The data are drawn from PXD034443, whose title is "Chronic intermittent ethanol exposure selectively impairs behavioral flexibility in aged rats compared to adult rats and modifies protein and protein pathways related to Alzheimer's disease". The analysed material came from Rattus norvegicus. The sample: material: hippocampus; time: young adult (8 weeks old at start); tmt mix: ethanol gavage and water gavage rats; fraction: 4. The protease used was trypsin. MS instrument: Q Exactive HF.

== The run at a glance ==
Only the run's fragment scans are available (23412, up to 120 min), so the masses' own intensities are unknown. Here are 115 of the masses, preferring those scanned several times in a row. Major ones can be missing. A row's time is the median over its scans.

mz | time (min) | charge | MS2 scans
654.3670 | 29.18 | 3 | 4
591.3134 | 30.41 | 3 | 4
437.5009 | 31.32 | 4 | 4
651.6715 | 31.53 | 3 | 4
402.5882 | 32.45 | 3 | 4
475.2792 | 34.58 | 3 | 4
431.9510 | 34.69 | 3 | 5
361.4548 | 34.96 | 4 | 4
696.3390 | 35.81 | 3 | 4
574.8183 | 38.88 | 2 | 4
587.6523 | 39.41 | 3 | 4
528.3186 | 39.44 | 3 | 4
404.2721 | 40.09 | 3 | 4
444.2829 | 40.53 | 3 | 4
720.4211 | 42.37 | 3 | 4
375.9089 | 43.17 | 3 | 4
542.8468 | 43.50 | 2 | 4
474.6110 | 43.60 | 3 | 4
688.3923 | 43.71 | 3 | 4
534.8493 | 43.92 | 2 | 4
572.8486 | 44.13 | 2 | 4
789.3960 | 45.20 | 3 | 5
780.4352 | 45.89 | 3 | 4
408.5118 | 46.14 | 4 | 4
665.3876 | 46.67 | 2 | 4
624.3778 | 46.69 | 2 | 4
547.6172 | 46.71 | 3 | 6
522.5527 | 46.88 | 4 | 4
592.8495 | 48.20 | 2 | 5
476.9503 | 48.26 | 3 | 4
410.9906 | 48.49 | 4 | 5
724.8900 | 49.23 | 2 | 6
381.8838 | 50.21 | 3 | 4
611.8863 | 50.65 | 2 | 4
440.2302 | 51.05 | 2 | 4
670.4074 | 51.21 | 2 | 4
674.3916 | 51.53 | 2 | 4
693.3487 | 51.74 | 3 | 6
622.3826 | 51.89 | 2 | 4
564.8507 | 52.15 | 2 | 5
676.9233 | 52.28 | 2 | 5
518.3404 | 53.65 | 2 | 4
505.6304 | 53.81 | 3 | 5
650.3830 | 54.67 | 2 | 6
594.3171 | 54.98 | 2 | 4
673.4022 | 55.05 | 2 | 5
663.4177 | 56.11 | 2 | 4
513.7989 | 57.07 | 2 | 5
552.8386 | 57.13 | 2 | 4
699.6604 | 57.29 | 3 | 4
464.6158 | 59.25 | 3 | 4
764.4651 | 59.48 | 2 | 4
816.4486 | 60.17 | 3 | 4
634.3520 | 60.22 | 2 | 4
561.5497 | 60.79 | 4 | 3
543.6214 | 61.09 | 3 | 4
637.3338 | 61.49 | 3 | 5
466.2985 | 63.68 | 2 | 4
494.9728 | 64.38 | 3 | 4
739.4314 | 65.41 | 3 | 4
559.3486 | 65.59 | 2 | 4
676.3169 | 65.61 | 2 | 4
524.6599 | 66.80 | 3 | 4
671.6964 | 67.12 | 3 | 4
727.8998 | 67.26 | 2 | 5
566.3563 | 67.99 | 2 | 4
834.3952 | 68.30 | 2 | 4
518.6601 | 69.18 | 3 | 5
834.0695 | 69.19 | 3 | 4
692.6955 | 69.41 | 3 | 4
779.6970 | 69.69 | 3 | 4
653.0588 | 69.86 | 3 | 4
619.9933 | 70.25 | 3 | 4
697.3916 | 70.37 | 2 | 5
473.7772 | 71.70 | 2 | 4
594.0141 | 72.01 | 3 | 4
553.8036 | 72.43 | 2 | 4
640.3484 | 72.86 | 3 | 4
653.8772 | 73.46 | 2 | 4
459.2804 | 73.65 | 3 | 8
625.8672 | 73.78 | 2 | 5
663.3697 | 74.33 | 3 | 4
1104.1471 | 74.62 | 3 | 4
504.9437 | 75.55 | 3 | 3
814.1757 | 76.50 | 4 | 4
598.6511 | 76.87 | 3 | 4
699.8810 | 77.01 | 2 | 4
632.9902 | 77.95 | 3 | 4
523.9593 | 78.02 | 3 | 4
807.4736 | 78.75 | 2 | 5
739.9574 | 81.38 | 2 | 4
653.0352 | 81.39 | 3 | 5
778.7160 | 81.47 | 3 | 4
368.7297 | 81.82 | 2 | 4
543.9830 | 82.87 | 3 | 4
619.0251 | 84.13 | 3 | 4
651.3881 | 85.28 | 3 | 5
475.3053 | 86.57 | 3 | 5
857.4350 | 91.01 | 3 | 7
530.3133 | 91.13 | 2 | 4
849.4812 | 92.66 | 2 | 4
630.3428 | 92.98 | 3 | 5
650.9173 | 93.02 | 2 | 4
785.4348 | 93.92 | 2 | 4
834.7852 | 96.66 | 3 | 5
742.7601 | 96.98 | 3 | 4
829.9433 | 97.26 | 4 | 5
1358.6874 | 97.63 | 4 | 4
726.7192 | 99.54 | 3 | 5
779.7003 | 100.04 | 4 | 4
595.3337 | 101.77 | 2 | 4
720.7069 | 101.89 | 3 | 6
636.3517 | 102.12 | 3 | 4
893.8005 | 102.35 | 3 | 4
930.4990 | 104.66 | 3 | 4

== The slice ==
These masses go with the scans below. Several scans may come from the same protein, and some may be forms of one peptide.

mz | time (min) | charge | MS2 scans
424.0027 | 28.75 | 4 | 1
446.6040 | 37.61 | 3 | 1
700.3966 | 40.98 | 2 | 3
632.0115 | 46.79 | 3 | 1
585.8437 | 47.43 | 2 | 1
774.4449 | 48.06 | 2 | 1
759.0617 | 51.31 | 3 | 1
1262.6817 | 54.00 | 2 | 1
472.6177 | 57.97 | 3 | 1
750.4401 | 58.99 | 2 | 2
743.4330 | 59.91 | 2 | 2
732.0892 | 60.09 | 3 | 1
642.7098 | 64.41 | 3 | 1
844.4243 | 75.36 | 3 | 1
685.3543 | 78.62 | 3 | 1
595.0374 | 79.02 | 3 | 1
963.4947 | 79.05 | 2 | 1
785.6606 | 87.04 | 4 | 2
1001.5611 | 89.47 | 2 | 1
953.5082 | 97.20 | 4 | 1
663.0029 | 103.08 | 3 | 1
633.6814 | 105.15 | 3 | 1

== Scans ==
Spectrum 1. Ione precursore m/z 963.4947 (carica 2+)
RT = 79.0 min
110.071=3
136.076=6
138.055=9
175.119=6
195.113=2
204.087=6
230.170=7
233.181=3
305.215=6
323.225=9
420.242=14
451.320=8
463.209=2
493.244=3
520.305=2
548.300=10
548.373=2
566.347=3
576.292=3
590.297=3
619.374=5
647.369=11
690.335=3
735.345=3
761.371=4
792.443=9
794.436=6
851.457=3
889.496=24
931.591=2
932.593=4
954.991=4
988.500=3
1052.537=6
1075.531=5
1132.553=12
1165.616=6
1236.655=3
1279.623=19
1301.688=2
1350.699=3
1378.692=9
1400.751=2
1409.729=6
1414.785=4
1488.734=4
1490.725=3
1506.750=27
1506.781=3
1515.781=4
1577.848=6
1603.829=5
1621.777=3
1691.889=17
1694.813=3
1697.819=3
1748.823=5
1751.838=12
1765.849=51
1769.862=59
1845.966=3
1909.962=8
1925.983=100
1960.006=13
Identified fragments:
y1 175.119
whole tag 305.215
b1 420.242
y3 463.209
a2 520.305
b2 548.300
y4 576.292
a3 619.374
b3 647.369
y5 690.335
y6 761.371
b4 794.436
b5 851.457
p-17(2+) 954.991
y8 988.500
b7 1052.537
y9 1075.531
y10 1132.553
b8 1165.616
b9 1236.655
y11 1279.623
b10 1350.699
y12 1378.692
y13-18 1488.734
y13 1506.750
p 1925.983
Interpretation: [TMTpro]-DQVFGSNLANLC[Carbamidomethyl]QR
Confidence: very high, 99%

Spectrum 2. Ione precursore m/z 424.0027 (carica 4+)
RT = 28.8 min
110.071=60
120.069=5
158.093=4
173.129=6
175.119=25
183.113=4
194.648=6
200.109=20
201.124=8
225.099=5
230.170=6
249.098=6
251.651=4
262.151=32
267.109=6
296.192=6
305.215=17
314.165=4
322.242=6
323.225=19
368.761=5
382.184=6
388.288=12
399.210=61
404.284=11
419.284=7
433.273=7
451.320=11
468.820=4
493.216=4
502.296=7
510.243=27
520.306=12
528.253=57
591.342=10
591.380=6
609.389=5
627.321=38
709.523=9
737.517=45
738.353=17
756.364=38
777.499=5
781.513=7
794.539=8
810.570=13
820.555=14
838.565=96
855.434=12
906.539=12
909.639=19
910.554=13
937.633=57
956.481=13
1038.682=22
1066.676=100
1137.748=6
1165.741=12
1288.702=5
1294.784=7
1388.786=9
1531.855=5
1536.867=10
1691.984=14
Identified fragments:
Imm-H 110.071
y1-17 158.093
int TV-28 173.129
y1 175.119
int TV-18 183.113
y3(2+) 200.109
int TV 201.124
int HS 225.099
int EH-18 249.098
y2 262.151
int EH 267.109
whole tag 305.215
y5(2+) 314.165
y3-17 382.184
y3 399.210
y4-18 510.243
y4 528.253
y5 627.321
a1 709.523
b1 737.517
y6-18 738.353
y6 756.364
a2 810.570
b2-18 820.555
b2 838.565
y7 855.434
a3 909.639
b3 937.633
y8 956.481
a4 1038.682
b4 1066.676
a5 1137.748
b5 1165.741
b6 1294.784
Interpretation: [TMTpro]-K[TMTpro]TVEVEHSR
Confidence: very high, 99%

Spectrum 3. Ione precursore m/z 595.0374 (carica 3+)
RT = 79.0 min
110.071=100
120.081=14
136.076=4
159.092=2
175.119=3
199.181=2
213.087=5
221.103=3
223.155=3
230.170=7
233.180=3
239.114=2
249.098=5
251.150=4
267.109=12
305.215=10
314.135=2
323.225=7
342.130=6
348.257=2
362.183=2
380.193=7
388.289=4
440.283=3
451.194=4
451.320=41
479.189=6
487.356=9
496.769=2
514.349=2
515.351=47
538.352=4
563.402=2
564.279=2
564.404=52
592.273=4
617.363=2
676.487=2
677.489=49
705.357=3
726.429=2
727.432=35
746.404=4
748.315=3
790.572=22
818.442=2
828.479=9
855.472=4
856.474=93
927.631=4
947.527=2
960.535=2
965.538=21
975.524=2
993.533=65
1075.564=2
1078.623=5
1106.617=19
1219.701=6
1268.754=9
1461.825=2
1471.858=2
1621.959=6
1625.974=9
Identified fragments:
Imm-H 110.071
int PD 213.087
int HL-28 223.155
int EH-28 239.114
int EH-18 249.098
int HL 251.150
int EH 267.109
whole tag 305.215
int PDE 342.130
int EHL-18 362.183
int EHL 380.193
y1 451.320
int PDEH 479.189
a2 487.356
b2 515.351
y2 564.404
int PDEHL 592.273
y3 677.489
int PDEHLI 705.357
b4 727.432
y4 790.572
a5 828.479
b5 856.474
y5 927.631
a6 965.538
b6-18 975.524
b6 993.533
a7 1078.623
b7 1106.617
b8 1219.701
y8 1268.754
Interpretation: [TMTpro]-PIPDEHLILK[TMTpro]
Confidence: very high, 99%

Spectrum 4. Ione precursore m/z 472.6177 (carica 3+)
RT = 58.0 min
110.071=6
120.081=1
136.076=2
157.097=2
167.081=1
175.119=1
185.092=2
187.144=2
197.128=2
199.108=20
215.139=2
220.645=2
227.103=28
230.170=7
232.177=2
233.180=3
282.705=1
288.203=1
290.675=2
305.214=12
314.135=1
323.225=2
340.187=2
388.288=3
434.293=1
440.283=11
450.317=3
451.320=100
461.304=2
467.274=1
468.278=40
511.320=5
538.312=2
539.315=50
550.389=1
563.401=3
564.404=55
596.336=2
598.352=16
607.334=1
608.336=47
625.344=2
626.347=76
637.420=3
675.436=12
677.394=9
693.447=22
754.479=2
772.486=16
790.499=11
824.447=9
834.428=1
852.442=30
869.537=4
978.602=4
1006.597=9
Identified fragments:
Imm-F 120.081
int SP-28 157.097
int SP-18 167.081
int SP 185.092
int PE-28 199.108
int PE 227.103
y2(2+) 282.705
whole tag 305.214
int SPE 314.135
int PEL 340.187
y1-17 434.293
y1 451.320
a2 511.320
b2 539.315
y2 564.404
a3 598.352
b3-18 608.336
b3 626.347
y3-18 675.436
y3 693.447
y4-18 772.486
y4 790.499
a5 824.447
b5-18 834.428
b5 852.442
y6-18 1006.597
Interpretation: [TMTpro]-SFSPELK[TMTpro]
Confidence: moderate, 75%

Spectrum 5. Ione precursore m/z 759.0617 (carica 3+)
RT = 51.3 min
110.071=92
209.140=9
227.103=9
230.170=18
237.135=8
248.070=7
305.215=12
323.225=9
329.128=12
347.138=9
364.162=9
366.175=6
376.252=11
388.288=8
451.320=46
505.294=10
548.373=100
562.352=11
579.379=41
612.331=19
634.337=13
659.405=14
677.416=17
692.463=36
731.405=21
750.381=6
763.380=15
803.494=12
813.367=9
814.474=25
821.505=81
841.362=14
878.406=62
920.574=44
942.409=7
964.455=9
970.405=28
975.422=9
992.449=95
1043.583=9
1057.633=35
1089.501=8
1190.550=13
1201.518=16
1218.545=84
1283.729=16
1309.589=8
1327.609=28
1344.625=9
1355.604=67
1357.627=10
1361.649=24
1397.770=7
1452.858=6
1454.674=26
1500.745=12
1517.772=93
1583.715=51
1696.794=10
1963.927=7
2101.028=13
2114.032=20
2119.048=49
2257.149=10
Identified fragments:
Imm-H 110.071
int HV-28 209.140
int PE 227.103
int HV 237.135
whole tag 305.215
int PEH 364.162
int EHV 366.175
b1 376.252
y1 451.320
b2 505.294
y2-17 562.352
y2 579.379
b3 634.337
y3 692.463
b4 763.380
y4-18 803.494
y4 821.505
b5 878.406
y5 920.574
a6 964.455
b6-17 975.422
b6 992.449
y6 1057.633
b7 1089.501
a8 1190.550
b8-17 1201.518
b8 1218.545
y8 1283.729
a9 1327.609
b9 1355.604
y9 1397.770
b10 1454.674
b11 1583.715
b12 1696.794
Interpretation: [TMTpro]-AEEEDNPEHVEIQK[TMTpro]
Confidence: very high, 99%

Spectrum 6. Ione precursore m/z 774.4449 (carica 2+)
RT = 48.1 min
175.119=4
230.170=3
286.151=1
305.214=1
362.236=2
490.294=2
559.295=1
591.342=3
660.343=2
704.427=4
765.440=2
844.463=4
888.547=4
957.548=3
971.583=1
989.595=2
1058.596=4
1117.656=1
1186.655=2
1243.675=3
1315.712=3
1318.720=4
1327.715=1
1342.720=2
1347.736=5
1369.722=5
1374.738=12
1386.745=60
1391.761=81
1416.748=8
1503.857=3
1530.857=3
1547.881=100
Identified fragments:
y1 175.119
y2-17 286.151
whole tag 305.214
b1 362.236
b2 490.294
y4 559.295
b3 591.342
y5 660.343
b4 704.427
p-18(2+) 765.440
y7 844.463
b6 888.547
y8 957.548
b7-18 971.583
b7 989.595
y9 1058.596
b8 1117.656
y10 1186.655
p 1547.881
Interpretation: [TMTpro]-GQTLALTQQQR
Confidence: high, 90%

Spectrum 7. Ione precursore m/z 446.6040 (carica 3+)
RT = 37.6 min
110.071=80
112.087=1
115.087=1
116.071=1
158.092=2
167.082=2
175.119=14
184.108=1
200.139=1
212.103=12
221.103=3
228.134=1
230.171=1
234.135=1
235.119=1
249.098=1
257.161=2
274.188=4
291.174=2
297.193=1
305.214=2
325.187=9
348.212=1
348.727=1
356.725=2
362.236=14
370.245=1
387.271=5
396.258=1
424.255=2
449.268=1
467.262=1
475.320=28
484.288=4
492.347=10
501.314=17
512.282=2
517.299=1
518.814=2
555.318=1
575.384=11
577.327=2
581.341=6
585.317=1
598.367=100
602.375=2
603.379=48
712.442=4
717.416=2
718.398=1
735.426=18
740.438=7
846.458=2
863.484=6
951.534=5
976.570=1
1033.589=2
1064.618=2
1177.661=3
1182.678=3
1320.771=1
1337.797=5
Identified fragments:
Imm-H 110.071
Imm-R-17 112.087
y1-17 158.092
y1 175.119
int PN-28 184.108
int NI-28 200.139
int PN 212.103
int NI 228.134
int HP 235.119
y2-17 257.161
y2 274.188
y5-17(2+) 291.174
whole tag 305.214
int PNI 325.187
b1 362.236
y3-17 370.245
y3 387.271
int PNIV 424.255
b6-18(2+) 467.262
b2 475.320
y4-17 484.288
y4 501.314
a3 575.384
y5-17 581.341
y5 598.367
b3 603.379
a4 712.442
y6-17 718.398
y6 735.426
b4 740.438
y7-17 846.458
y7 863.484
b6 951.534
y8 976.570
b7 1064.618
p 1337.797
Interpretation: [TMTpro]-GLQHPNIVR
Confidence: very high, 99%

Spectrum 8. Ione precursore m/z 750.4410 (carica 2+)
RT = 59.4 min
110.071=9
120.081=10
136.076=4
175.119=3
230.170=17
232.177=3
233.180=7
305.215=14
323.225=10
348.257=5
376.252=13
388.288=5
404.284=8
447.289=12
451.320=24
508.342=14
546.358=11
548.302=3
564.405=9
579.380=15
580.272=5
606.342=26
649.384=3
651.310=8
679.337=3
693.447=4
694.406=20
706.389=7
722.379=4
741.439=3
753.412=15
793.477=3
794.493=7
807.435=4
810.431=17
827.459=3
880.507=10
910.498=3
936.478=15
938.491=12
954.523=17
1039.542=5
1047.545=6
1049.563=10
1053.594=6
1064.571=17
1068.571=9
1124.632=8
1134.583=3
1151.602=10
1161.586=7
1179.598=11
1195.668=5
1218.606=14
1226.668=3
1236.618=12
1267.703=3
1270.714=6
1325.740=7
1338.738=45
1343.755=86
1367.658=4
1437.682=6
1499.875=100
Identified fragments:
whole tag 305.215
a1 348.257
b1 376.252
b2 447.289
y1 451.320
b3 546.358
y2 564.405
y3 693.447
b4 706.389
p-18(2+) 741.439
y4 794.493
b5 807.435
b6 936.478
y5 954.523
b7 1049.563
y6 1053.594
y7 1124.632
p 1499.875
Interpretation: [TMTpro]-AAVC[Carbamidomethyl]TELK[TMTpro]
Confidence: very high, 99%

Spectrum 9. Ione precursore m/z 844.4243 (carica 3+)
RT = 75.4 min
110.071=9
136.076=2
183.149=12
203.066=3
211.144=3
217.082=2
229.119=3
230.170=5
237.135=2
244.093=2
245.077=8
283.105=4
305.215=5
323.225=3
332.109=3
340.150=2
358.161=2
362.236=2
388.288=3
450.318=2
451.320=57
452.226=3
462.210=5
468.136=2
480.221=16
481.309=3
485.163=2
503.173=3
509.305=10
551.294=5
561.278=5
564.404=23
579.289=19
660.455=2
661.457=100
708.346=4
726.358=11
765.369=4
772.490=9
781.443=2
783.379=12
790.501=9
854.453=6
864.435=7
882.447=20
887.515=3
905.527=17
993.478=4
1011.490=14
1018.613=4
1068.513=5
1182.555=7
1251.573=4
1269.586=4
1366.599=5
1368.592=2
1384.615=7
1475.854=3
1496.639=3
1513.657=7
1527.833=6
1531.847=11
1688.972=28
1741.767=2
Identified fragments:
Imm-H 110.071
int PI-28 183.149
int SD 203.066
int PI 211.144
int DE-28 217.082
int VE 229.119
int VH 237.135
b2 244.093
int DE 245.077
whole tag 305.215
int SDE 332.109
int DEL-18 340.150
int DEL 358.161
y1 451.320
a4 452.226
b4-18 462.210
b4 480.221
a5 551.294
b5-18 561.278
y2 564.404
b5 579.289
y3 661.457
b6-18 708.346
b6 726.358
b7-18 765.369
y4-18 772.490
b7 783.379
y4 790.501
a8 854.453
b8-18 864.435
b8 882.447
y5-18 887.515
y5 905.527
b9-18 993.478
b9 1011.490
y6 1018.613
b10 1068.513
b11 1182.555
b12-18 1251.573
b12 1269.586
b13-18 1366.599
b13 1384.615
b14-17 1496.639
b14 1513.657
b16 1741.767
Interpretation: ENVHVFGVEGNSDELDEPIK[TMTpro]
Confidence: very high, 99%

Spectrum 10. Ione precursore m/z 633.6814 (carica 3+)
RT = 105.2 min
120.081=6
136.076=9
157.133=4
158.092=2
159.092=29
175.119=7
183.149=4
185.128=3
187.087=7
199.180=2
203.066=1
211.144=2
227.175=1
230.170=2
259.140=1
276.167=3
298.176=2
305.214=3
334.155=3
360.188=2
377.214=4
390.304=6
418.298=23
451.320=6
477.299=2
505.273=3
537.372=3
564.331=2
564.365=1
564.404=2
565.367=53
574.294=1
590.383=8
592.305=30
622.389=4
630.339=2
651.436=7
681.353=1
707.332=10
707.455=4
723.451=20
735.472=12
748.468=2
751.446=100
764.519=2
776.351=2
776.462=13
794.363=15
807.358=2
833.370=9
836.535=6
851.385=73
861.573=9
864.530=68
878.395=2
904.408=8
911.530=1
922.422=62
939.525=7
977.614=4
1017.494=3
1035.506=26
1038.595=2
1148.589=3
Identified fragments:
Imm-F 120.081
int LA-28 157.133
y1-17 158.092
Imm-W 159.092
y1 175.119
int LA 185.128
int LL-28 199.180
int SD 203.066
int LL 227.175
y2-17 259.140
y2 276.167
whole tag 305.214
int FW 334.155
y3-17 360.188
y3 377.214
a1 390.304
b1 418.298
y4 505.273
a2 537.372
b2 565.367
y5-18 574.294
y5 592.305
y6 707.332
a3 723.451
b3 751.446
y7-18 776.351
y7 794.363
y8-18 833.370
a4 836.535
y8 851.385
b4 864.530
y9-18 904.408
y9 922.422
b5 977.614
y10-18 1017.494
y10 1035.506
y11 1148.589
Interpretation: [TMTpro]-IFWLLAGSDSQTTR
Confidence: very high, 99%
Looks chimeric with: [TMTpro]-ATLWYVPLSLK[TMTpro]/3 at m/z 633.72, with y1 451.320, b2 477.299, y2 564.404, b3 590.383, y3 651.436, y4 764.519, b4 776.462, y5 861.573, b5 939.525, b6 1038.595

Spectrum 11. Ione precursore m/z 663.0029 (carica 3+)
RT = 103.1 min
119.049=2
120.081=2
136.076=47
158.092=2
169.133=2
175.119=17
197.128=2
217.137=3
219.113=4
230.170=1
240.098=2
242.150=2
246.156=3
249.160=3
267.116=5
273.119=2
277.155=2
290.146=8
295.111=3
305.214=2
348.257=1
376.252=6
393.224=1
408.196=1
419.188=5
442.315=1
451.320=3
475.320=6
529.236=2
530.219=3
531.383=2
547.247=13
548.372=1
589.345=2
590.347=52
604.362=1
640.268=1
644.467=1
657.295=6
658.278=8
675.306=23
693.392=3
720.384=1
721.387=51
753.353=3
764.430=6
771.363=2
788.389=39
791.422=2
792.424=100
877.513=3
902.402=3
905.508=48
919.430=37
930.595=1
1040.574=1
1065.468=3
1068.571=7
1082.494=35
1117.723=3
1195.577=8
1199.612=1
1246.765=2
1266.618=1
Identified fragments:
Imm-Y 136.076
y1-17 158.092
y1 175.119
int LQ 242.150
int LY-28 249.160
int YM-28 267.116
y2-17 273.119
int LY 277.155
y2 290.146
int YM 295.111
whole tag 305.214
a1 348.257
b1 376.252
int LYM 408.196
y3 419.188
b2 475.320
y4-18 529.236
y4-17 530.219
y4 547.247
b3 590.347
y5-18 657.295
y5-17 658.278
y5 675.306
a4 693.392
b4 721.387
a5 764.430
y6-17 771.363
y6 788.389
b5 792.424
a6 877.513
y7-17 902.402
b6 905.508
y7 919.430
a7 1040.574
y8-17 1065.468
b7 1068.571
y8 1082.494
y9 1195.577
b8 1199.612
y10 1266.618
Interpretation: [TMTpro]-AVDMALYMLQQEDR
Confidence: very high, 99%

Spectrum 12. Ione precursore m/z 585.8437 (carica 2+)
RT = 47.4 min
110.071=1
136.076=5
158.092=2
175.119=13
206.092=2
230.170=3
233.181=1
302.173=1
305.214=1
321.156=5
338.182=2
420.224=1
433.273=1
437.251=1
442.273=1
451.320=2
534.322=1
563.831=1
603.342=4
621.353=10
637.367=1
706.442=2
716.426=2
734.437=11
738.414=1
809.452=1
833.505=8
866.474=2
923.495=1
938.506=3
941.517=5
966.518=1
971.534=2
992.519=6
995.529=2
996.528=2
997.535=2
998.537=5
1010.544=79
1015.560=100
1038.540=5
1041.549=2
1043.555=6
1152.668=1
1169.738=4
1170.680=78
Identified fragments:
Imm-Y 136.076
y1-17 158.092
y1 175.119
whole tag 305.214
y2-17 321.156
y2 338.182
y3-17 420.224
b2 433.273
y3 437.251
b3 534.322
b4-18 603.342
b4 621.353
y5 637.367
a5 706.442
b5-18 716.426
b5 734.437
y6 738.414
y7 809.452
b6 833.505
p 1170.680
Interpretation: [TMTpro]-GATSIVYR
Confidence: very high, 99%

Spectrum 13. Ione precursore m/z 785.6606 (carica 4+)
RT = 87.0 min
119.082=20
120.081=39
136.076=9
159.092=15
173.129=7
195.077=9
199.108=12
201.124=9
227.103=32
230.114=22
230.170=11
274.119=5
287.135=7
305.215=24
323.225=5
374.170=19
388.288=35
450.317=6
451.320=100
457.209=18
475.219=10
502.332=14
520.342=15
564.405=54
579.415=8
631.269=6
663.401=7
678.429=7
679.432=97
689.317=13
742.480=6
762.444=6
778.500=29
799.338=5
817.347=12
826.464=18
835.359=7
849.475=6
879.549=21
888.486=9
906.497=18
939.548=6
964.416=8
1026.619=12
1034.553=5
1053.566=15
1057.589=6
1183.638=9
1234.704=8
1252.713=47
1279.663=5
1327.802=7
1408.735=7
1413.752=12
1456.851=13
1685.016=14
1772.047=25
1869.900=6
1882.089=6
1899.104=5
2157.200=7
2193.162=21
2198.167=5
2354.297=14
Identified fragments:
Imm-F 120.081
Imm-W 159.092
int TV-28 173.129
int PE-28 199.108
int TV 201.124
int PE 227.103
b2 230.114
int SW 274.119
b3 287.135
whole tag 305.215
b4 374.170
y1 451.320
int PEFT 475.219
int SK[TMTpro]-18 502.332
int SK[TMTpro] 520.342
y2 564.405
b7-18 631.269
y3 679.432
int PEFTVD 689.317
int NQSK[TMTpro] 762.444
y4 778.500
b8-18 817.347
b8 835.359
y5 879.549
b9-18 964.416
y6 1026.619
y8-18 1234.704
y8 1252.713
y9 1685.016
y10 1772.047
b15-18 1869.900
y11-18 1882.089
Interpretation: TQGSSTSWFGSNQSK[TMTpro]PEFTVDLK[TMTpro]
Confidence: very high, 99%

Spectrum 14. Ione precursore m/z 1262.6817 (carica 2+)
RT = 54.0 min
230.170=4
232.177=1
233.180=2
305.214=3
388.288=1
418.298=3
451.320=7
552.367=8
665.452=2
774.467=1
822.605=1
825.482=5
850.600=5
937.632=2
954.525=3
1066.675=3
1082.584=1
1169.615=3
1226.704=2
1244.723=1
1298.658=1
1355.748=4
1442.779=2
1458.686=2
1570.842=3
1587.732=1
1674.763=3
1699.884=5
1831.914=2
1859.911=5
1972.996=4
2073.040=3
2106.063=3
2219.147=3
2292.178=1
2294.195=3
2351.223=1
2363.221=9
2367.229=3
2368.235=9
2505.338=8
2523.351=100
Identified fragments:
whole tag 305.214
b1 418.298
y1 451.320
y2 552.367
y3 665.452
a2 822.605
y4 825.482
b2 850.600
b3 937.632
y5 954.525
b4 1066.675
y6 1082.584
y7 1169.615
b5 1226.704
y8 1298.658
b6 1355.748
b7 1442.779
y9 1458.686
b8 1570.842
y10 1587.732
y11 1674.763
b9 1699.884
a10 1831.914
b10 1859.911
b11 1972.996
Interpretation: [TMTpro]-LK[TMTpro]SEC[Carbamidomethyl]ESQEC[Carbamidomethyl]ITK[TMTpro]
Confidence: very high, 99%

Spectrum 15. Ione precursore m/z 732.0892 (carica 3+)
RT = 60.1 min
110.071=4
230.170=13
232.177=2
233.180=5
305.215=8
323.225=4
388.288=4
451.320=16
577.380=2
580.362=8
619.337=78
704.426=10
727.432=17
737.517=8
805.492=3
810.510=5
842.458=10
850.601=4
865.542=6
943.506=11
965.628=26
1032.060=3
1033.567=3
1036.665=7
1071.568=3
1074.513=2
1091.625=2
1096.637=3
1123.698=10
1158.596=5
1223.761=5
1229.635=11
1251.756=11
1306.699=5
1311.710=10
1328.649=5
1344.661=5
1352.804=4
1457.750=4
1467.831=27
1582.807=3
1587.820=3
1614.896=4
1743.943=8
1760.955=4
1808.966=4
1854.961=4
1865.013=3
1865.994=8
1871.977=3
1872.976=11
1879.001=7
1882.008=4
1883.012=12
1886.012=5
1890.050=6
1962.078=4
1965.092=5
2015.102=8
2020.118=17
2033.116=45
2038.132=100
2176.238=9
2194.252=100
Identified fragments:
whole tag 305.215
y1 451.320
y2 580.362
y3 727.432
b1 737.517
y4 842.458
b2 850.601
y5 943.506
b3 965.628
b4 1036.665
y6 1071.568
b5 1123.698
y7 1158.596
a6 1223.761
y8 1229.635
b6 1251.756
y9 1344.661
b7 1352.804
y10 1457.750
b8 1467.831
b9 1614.896
b10 1743.943
p 2194.252
Interpretation: [TMTpro]-K[TMTpro]IDASQTDFEK[TMTpro]
Confidence: very high, 99%

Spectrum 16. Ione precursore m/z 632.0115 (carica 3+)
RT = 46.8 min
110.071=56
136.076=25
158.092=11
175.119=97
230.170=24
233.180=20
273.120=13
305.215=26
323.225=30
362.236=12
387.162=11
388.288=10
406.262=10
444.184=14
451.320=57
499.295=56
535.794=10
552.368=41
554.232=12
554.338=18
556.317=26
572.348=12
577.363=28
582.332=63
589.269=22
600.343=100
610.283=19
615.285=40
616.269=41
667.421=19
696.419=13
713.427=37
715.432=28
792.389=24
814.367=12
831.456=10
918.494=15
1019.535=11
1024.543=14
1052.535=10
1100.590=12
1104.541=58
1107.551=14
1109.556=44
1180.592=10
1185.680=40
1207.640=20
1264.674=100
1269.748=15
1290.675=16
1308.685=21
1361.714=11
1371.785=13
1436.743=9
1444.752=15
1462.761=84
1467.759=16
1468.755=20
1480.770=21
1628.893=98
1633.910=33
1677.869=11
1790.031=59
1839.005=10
Identified fragments:
Imm-H 110.071
Imm-Y 136.076
whole tag 305.215
b1 362.236
y1 451.320
b2 499.295
y2 552.368
a3 572.348
b3-18 582.332
b3 600.343
b4 713.427
y3 715.432
Interpretation: [TMTpro]-GHTLYTSDYTK[TMTpro]
Confidence: very high, 99%

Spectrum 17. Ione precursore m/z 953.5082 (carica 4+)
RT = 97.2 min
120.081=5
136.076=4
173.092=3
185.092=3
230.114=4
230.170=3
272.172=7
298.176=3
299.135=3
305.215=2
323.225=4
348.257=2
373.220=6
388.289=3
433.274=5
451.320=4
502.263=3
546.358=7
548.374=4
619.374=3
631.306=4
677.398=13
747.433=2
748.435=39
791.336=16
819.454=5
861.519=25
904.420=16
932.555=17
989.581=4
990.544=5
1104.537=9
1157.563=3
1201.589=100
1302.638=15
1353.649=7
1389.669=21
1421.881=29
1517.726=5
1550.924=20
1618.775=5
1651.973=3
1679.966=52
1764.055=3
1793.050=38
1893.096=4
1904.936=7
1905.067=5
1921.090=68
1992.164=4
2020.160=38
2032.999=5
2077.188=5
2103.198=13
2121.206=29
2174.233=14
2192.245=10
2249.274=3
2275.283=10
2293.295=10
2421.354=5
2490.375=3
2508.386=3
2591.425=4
Identified fragments:
int TA 173.092
int PS 185.092
int TQ 230.114
y2 272.172
int PSL 298.176
whole tag 305.215
y3 373.220
b1 433.274
y4 502.263
b2 546.358
int GK[TMTpro]E 619.374
y5 631.306
b3 677.398
b4 748.435
y6 791.336
b5 861.519
y7 904.420
b6 932.555
b7 989.581
y9 1104.537
y10 1201.589
y11 1302.638
y12 1389.669
b8 1421.881
y13 1517.726
b9 1550.924
y14 1618.775
a10 1651.973
b10 1679.966
b11 1793.050
b12-17 1905.067
Interpretation: [TMTpro]-QLMALAGK[TMTpro]EEIEVTATQSTPSLLC[Carbamidomethyl]EETPR
Confidence: very high, 99%

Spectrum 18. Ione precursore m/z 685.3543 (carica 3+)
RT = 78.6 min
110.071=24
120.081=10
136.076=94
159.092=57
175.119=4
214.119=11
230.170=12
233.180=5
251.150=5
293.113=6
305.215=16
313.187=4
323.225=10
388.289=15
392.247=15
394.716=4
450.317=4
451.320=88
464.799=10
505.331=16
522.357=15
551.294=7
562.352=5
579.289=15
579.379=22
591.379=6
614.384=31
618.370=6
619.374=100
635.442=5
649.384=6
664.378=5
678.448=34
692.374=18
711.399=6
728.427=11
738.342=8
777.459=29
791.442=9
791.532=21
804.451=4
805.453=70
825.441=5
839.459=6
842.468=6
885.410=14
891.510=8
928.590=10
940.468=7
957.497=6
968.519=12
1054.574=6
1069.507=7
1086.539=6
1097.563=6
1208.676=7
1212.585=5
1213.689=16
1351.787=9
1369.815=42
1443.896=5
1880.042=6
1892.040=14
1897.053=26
Identified fragments:
Imm-Y 136.076
Imm-W 159.092
int YE 293.113
whole tag 305.215
b1 392.247
y1 451.320
b2 505.331
a3 591.379
y2 614.384
b3 619.374
y3-17 711.399
y3 728.427
a4 777.459
b4 805.453
y4-17 825.441
y4 842.468
y5-17 940.468
y5 957.497
b5 968.519
y6-17 1069.507
y6 1086.539
b6 1097.563
b7 1212.585
Interpretation: [TMTpro]-SLNWYEDNNYK[TMTpro]
Confidence: very high, 99%

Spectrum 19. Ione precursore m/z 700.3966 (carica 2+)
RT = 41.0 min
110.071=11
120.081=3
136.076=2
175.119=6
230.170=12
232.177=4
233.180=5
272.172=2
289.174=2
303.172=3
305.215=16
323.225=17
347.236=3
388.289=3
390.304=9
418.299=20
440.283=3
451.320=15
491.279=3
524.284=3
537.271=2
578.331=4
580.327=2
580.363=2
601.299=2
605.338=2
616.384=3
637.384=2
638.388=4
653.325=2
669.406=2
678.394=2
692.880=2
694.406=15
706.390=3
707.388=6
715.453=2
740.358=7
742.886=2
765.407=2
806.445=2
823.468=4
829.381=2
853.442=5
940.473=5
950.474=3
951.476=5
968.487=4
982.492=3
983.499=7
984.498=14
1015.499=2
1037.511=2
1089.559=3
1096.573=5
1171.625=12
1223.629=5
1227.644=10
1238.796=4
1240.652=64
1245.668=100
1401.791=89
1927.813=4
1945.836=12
Identified fragments:
whole tag 305.215
a1 390.304
b1 418.299
y1 451.320
b2 578.331
y2 580.363
y3 637.384
a3 678.394
y4 694.406
b3 706.390
y6 982.492
Interpretation: [TMTpro]-IC[Carbamidomethyl]QGGEK[TMTpro]
Confidence: moderate, 80%

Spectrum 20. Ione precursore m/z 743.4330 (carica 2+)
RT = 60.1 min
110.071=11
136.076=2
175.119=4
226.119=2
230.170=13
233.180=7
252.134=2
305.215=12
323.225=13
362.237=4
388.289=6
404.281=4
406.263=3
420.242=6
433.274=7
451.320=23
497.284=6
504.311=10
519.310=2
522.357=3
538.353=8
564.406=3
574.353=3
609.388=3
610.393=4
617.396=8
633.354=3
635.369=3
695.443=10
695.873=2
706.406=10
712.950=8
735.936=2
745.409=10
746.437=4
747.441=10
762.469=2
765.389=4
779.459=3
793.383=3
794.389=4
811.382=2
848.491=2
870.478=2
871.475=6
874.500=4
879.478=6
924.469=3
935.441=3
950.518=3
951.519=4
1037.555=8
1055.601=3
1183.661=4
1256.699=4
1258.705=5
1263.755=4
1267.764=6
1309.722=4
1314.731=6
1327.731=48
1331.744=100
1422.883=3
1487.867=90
Identified fragments:
whole tag 305.215
b1 362.237
b2 433.274
y1 451.320
b3 504.311
y2 538.353
y3 609.388
b4 617.396
b5 746.437
Interpretation: [TMTpro]-GAAIEMASK[TMTpro]
Confidence: high, 90%

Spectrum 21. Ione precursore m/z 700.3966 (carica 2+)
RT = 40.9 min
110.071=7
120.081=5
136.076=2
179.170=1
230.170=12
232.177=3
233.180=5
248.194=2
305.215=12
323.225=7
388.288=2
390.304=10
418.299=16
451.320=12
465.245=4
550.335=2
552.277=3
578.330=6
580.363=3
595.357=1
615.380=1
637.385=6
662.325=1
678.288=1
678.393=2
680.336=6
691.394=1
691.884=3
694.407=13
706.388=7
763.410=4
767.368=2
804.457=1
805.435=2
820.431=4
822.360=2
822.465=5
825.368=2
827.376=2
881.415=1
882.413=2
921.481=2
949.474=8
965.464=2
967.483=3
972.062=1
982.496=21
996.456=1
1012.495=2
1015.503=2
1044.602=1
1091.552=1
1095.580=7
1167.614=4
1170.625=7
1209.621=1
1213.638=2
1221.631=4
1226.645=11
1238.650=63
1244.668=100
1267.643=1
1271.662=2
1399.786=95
Identified fragments:
whole tag 305.215
a1 390.304
b1 418.299
y1 451.320
a2 550.335
b2 578.330
y2 580.363
y3 637.385
a3 678.393
p-18(2+) 691.394
p-17(2+) 691.884
y4 694.407
b3 706.388
b4 763.410
y5-18 804.457
y5-17 805.435
b5 820.431
y5 822.465
a6 921.481
b6 949.474
y6-17 965.464
y6 982.496
p 1399.786
Interpretation: [TMTpro]-IC[Carbamidomethyl]QGGEK[TMTpro]
Confidence: very high, 99%

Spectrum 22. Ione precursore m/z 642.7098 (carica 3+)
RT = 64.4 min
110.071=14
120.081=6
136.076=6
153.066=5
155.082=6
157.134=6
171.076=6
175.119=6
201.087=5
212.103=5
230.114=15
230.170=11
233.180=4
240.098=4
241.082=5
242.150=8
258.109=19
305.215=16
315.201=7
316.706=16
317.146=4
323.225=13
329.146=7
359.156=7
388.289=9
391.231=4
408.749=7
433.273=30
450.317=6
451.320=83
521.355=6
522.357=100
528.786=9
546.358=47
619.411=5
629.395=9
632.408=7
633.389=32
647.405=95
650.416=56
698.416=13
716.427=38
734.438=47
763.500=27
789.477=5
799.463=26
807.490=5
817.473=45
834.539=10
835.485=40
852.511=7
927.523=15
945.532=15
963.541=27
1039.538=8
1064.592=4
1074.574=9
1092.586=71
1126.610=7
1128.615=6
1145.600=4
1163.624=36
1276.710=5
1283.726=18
Identified fragments:
int EA 201.087
int TQ-18 212.103
int TQ 230.114
int QE-18 240.098
int LQ 242.150
int QE 258.109
whole tag 305.215
int STQ 317.146
int QEA 329.146
int TQE 359.156
b1 433.273
y1 451.320
y2 522.357
b2 546.358
a3 619.411
b3-18 629.395
y3-18 632.408
y3-17 633.389
b3 647.405
y3 650.416
b4-18 716.427
b4 734.438
y4 763.500
a5 807.490
b5-18 817.473
y5 834.539
b5 835.485
b6-18 945.532
b6 963.541
a7 1064.592
b7-18 1074.574
b7 1092.586
b8 1163.624
b9 1276.710
Interpretation: [TMTpro]-QLTSTQEALQAK[TMTpro]
Confidence: very high, 99%

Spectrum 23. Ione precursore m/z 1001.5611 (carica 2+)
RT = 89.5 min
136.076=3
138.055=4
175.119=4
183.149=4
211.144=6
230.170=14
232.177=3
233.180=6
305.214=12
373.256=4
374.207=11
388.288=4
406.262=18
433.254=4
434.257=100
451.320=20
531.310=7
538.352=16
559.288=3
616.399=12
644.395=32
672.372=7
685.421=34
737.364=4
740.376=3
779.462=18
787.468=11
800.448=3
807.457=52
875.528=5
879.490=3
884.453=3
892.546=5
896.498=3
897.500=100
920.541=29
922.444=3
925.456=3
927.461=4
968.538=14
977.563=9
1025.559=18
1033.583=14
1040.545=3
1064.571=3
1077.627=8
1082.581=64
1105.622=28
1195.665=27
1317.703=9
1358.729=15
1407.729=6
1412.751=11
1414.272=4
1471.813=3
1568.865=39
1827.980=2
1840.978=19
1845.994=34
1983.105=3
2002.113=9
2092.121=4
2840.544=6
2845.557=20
Identified fragments:
Imm-Y 136.076
int PL-28 183.149
int PL 211.144
whole tag 305.214
int PLY 374.207
a1 406.262
b1 434.257
y1 451.320
b2 531.310
y2 538.352
a3 616.399
b3 644.395
y3 685.421
a4 779.462
y4 800.448
b4 807.457
y5-18 879.490
a5 892.546
y5 897.500
b5 920.541
y6 968.538
b6 977.563
y7 1025.559
y8-18 1064.571
a8 1077.627
y8 1082.581
b8 1105.622
y9 1195.665
b10 1317.703
y10 1358.729
y11 1471.813
y12 1568.865
p 2002.113
Interpretation: [TMTpro]-EPLYIGGAPDFSK[TMTpro]
Confidence: very high, 99%

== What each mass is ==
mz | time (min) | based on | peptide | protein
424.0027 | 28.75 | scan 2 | [TMTpro]-K[TMTpro]TVEVEHSR | Golga3
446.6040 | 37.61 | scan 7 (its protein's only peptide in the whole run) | [TMTpro]-GLQHPNIVR | Wnk1 (or a close relative) (rests on one peptide)
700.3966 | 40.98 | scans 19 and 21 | [TMTpro]-IC[Carbamidomethyl]QGGEK[TMTpro] | Map4
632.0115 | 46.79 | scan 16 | [TMTpro]-GHTLYTSDYTK[TMTpro] | Arhgap12
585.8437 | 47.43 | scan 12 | [TMTpro]-GATSIVYR | Camk4
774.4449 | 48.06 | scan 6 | [TMTpro]-GQTLALTQQQR | Atp2c1
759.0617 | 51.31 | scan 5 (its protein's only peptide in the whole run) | [TMTpro]-AEEEDNPEHVEIQK[TMTpro] | Mphosph10 (rests on one peptide)
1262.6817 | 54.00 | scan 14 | [TMTpro]-LK[TMTpro]SEC[Carbamidomethyl]ESQEC[Carbamidomethyl]ITK[TMTpro] | RCG52346, isoform CRA_b (A6K128)
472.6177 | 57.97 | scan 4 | [TMTpro]-SFSPELK[TMTpro] (uncertain) | -
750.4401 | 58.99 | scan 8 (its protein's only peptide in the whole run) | [TMTpro]-AAVC[Carbamidomethyl]TELK[TMTpro] | Quinone oxidoreductase-like protein 2 (B0BNC9) (rests on one peptide)
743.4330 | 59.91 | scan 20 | [TMTpro]-GAAIEMASK[TMTpro] | Arhgap12
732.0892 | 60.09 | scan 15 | [TMTpro]-K[TMTpro]IDASQTDFEK[TMTpro] | Sec31a
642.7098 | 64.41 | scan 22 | [TMTpro]-QLTSTQEALQAK[TMTpro] | Golga3
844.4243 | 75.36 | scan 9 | ENVHVFGVEGNSDELDEPIK[TMTpro] | Thnsl2
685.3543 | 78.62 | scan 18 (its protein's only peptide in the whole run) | [TMTpro]-SLNWYEDNNYK[TMTpro] | Abca1 (rests on one peptide)
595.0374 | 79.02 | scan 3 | [TMTpro]-PIPDEHLILK[TMTpro] | Sec31a
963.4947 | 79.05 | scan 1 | [TMTpro]-DQVFGSNLANLC[Carbamidomethyl]QR | Arhgap12
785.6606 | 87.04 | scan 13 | TQGSSTSWFGSNQSK[TMTpro]PEFTVDLK[TMTpro] | Arhgap12
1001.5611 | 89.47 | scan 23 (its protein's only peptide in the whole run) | [TMTpro]-EPLYIGGAPDFSK[TMTpro] | Agrn (rests on one peptide)
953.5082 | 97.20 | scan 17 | [TMTpro]-QLMALAGK[TMTpro]EEIEVTATQSTPSLLC[Carbamidomethyl]EETPR | Map4
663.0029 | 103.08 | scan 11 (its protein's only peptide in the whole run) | [TMTpro]-AVDMALYMLQQEDR | Acp6 (rests on one peptide)
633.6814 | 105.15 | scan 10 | [TMTpro]-IFWLLAGSDSQTTR | Thnsl2

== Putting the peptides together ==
- Scans 1, 13, 16 and 20: 4 peptides of Rho GTPase-activating protein 12 (Arhgap12, A0A8I6AN18). These scans cover residues 348-358, 500-531 and 648-661 of its 843 residues.
- Scans 2 and 22: 2 peptides of Golgin A3 (Golga3, D3ZLD5). These scans cover residues 721-732 and 891-899 of its 1487 residues.
- Scans 3 and 15: 2 peptides of Protein transport protein Sec31A (Sec31a, Q9Z2Q1). These scans cover residues 460-470 and 1140-1149 of its 1249 residues.
- Scans 9 and 10: 2 peptides of Threonine synthase-like 2 (Thnsl2, Q5M7T9). These scans cover residues 184-203 and 325-338 of its 485 residues.
- Scans 17 and 21: 2 peptides of Microtubule-associated protein (Map4, A0A8I5ZRQ1). These scans cover residues 454-489 of its 904 residues. Scan 19 may belong here too.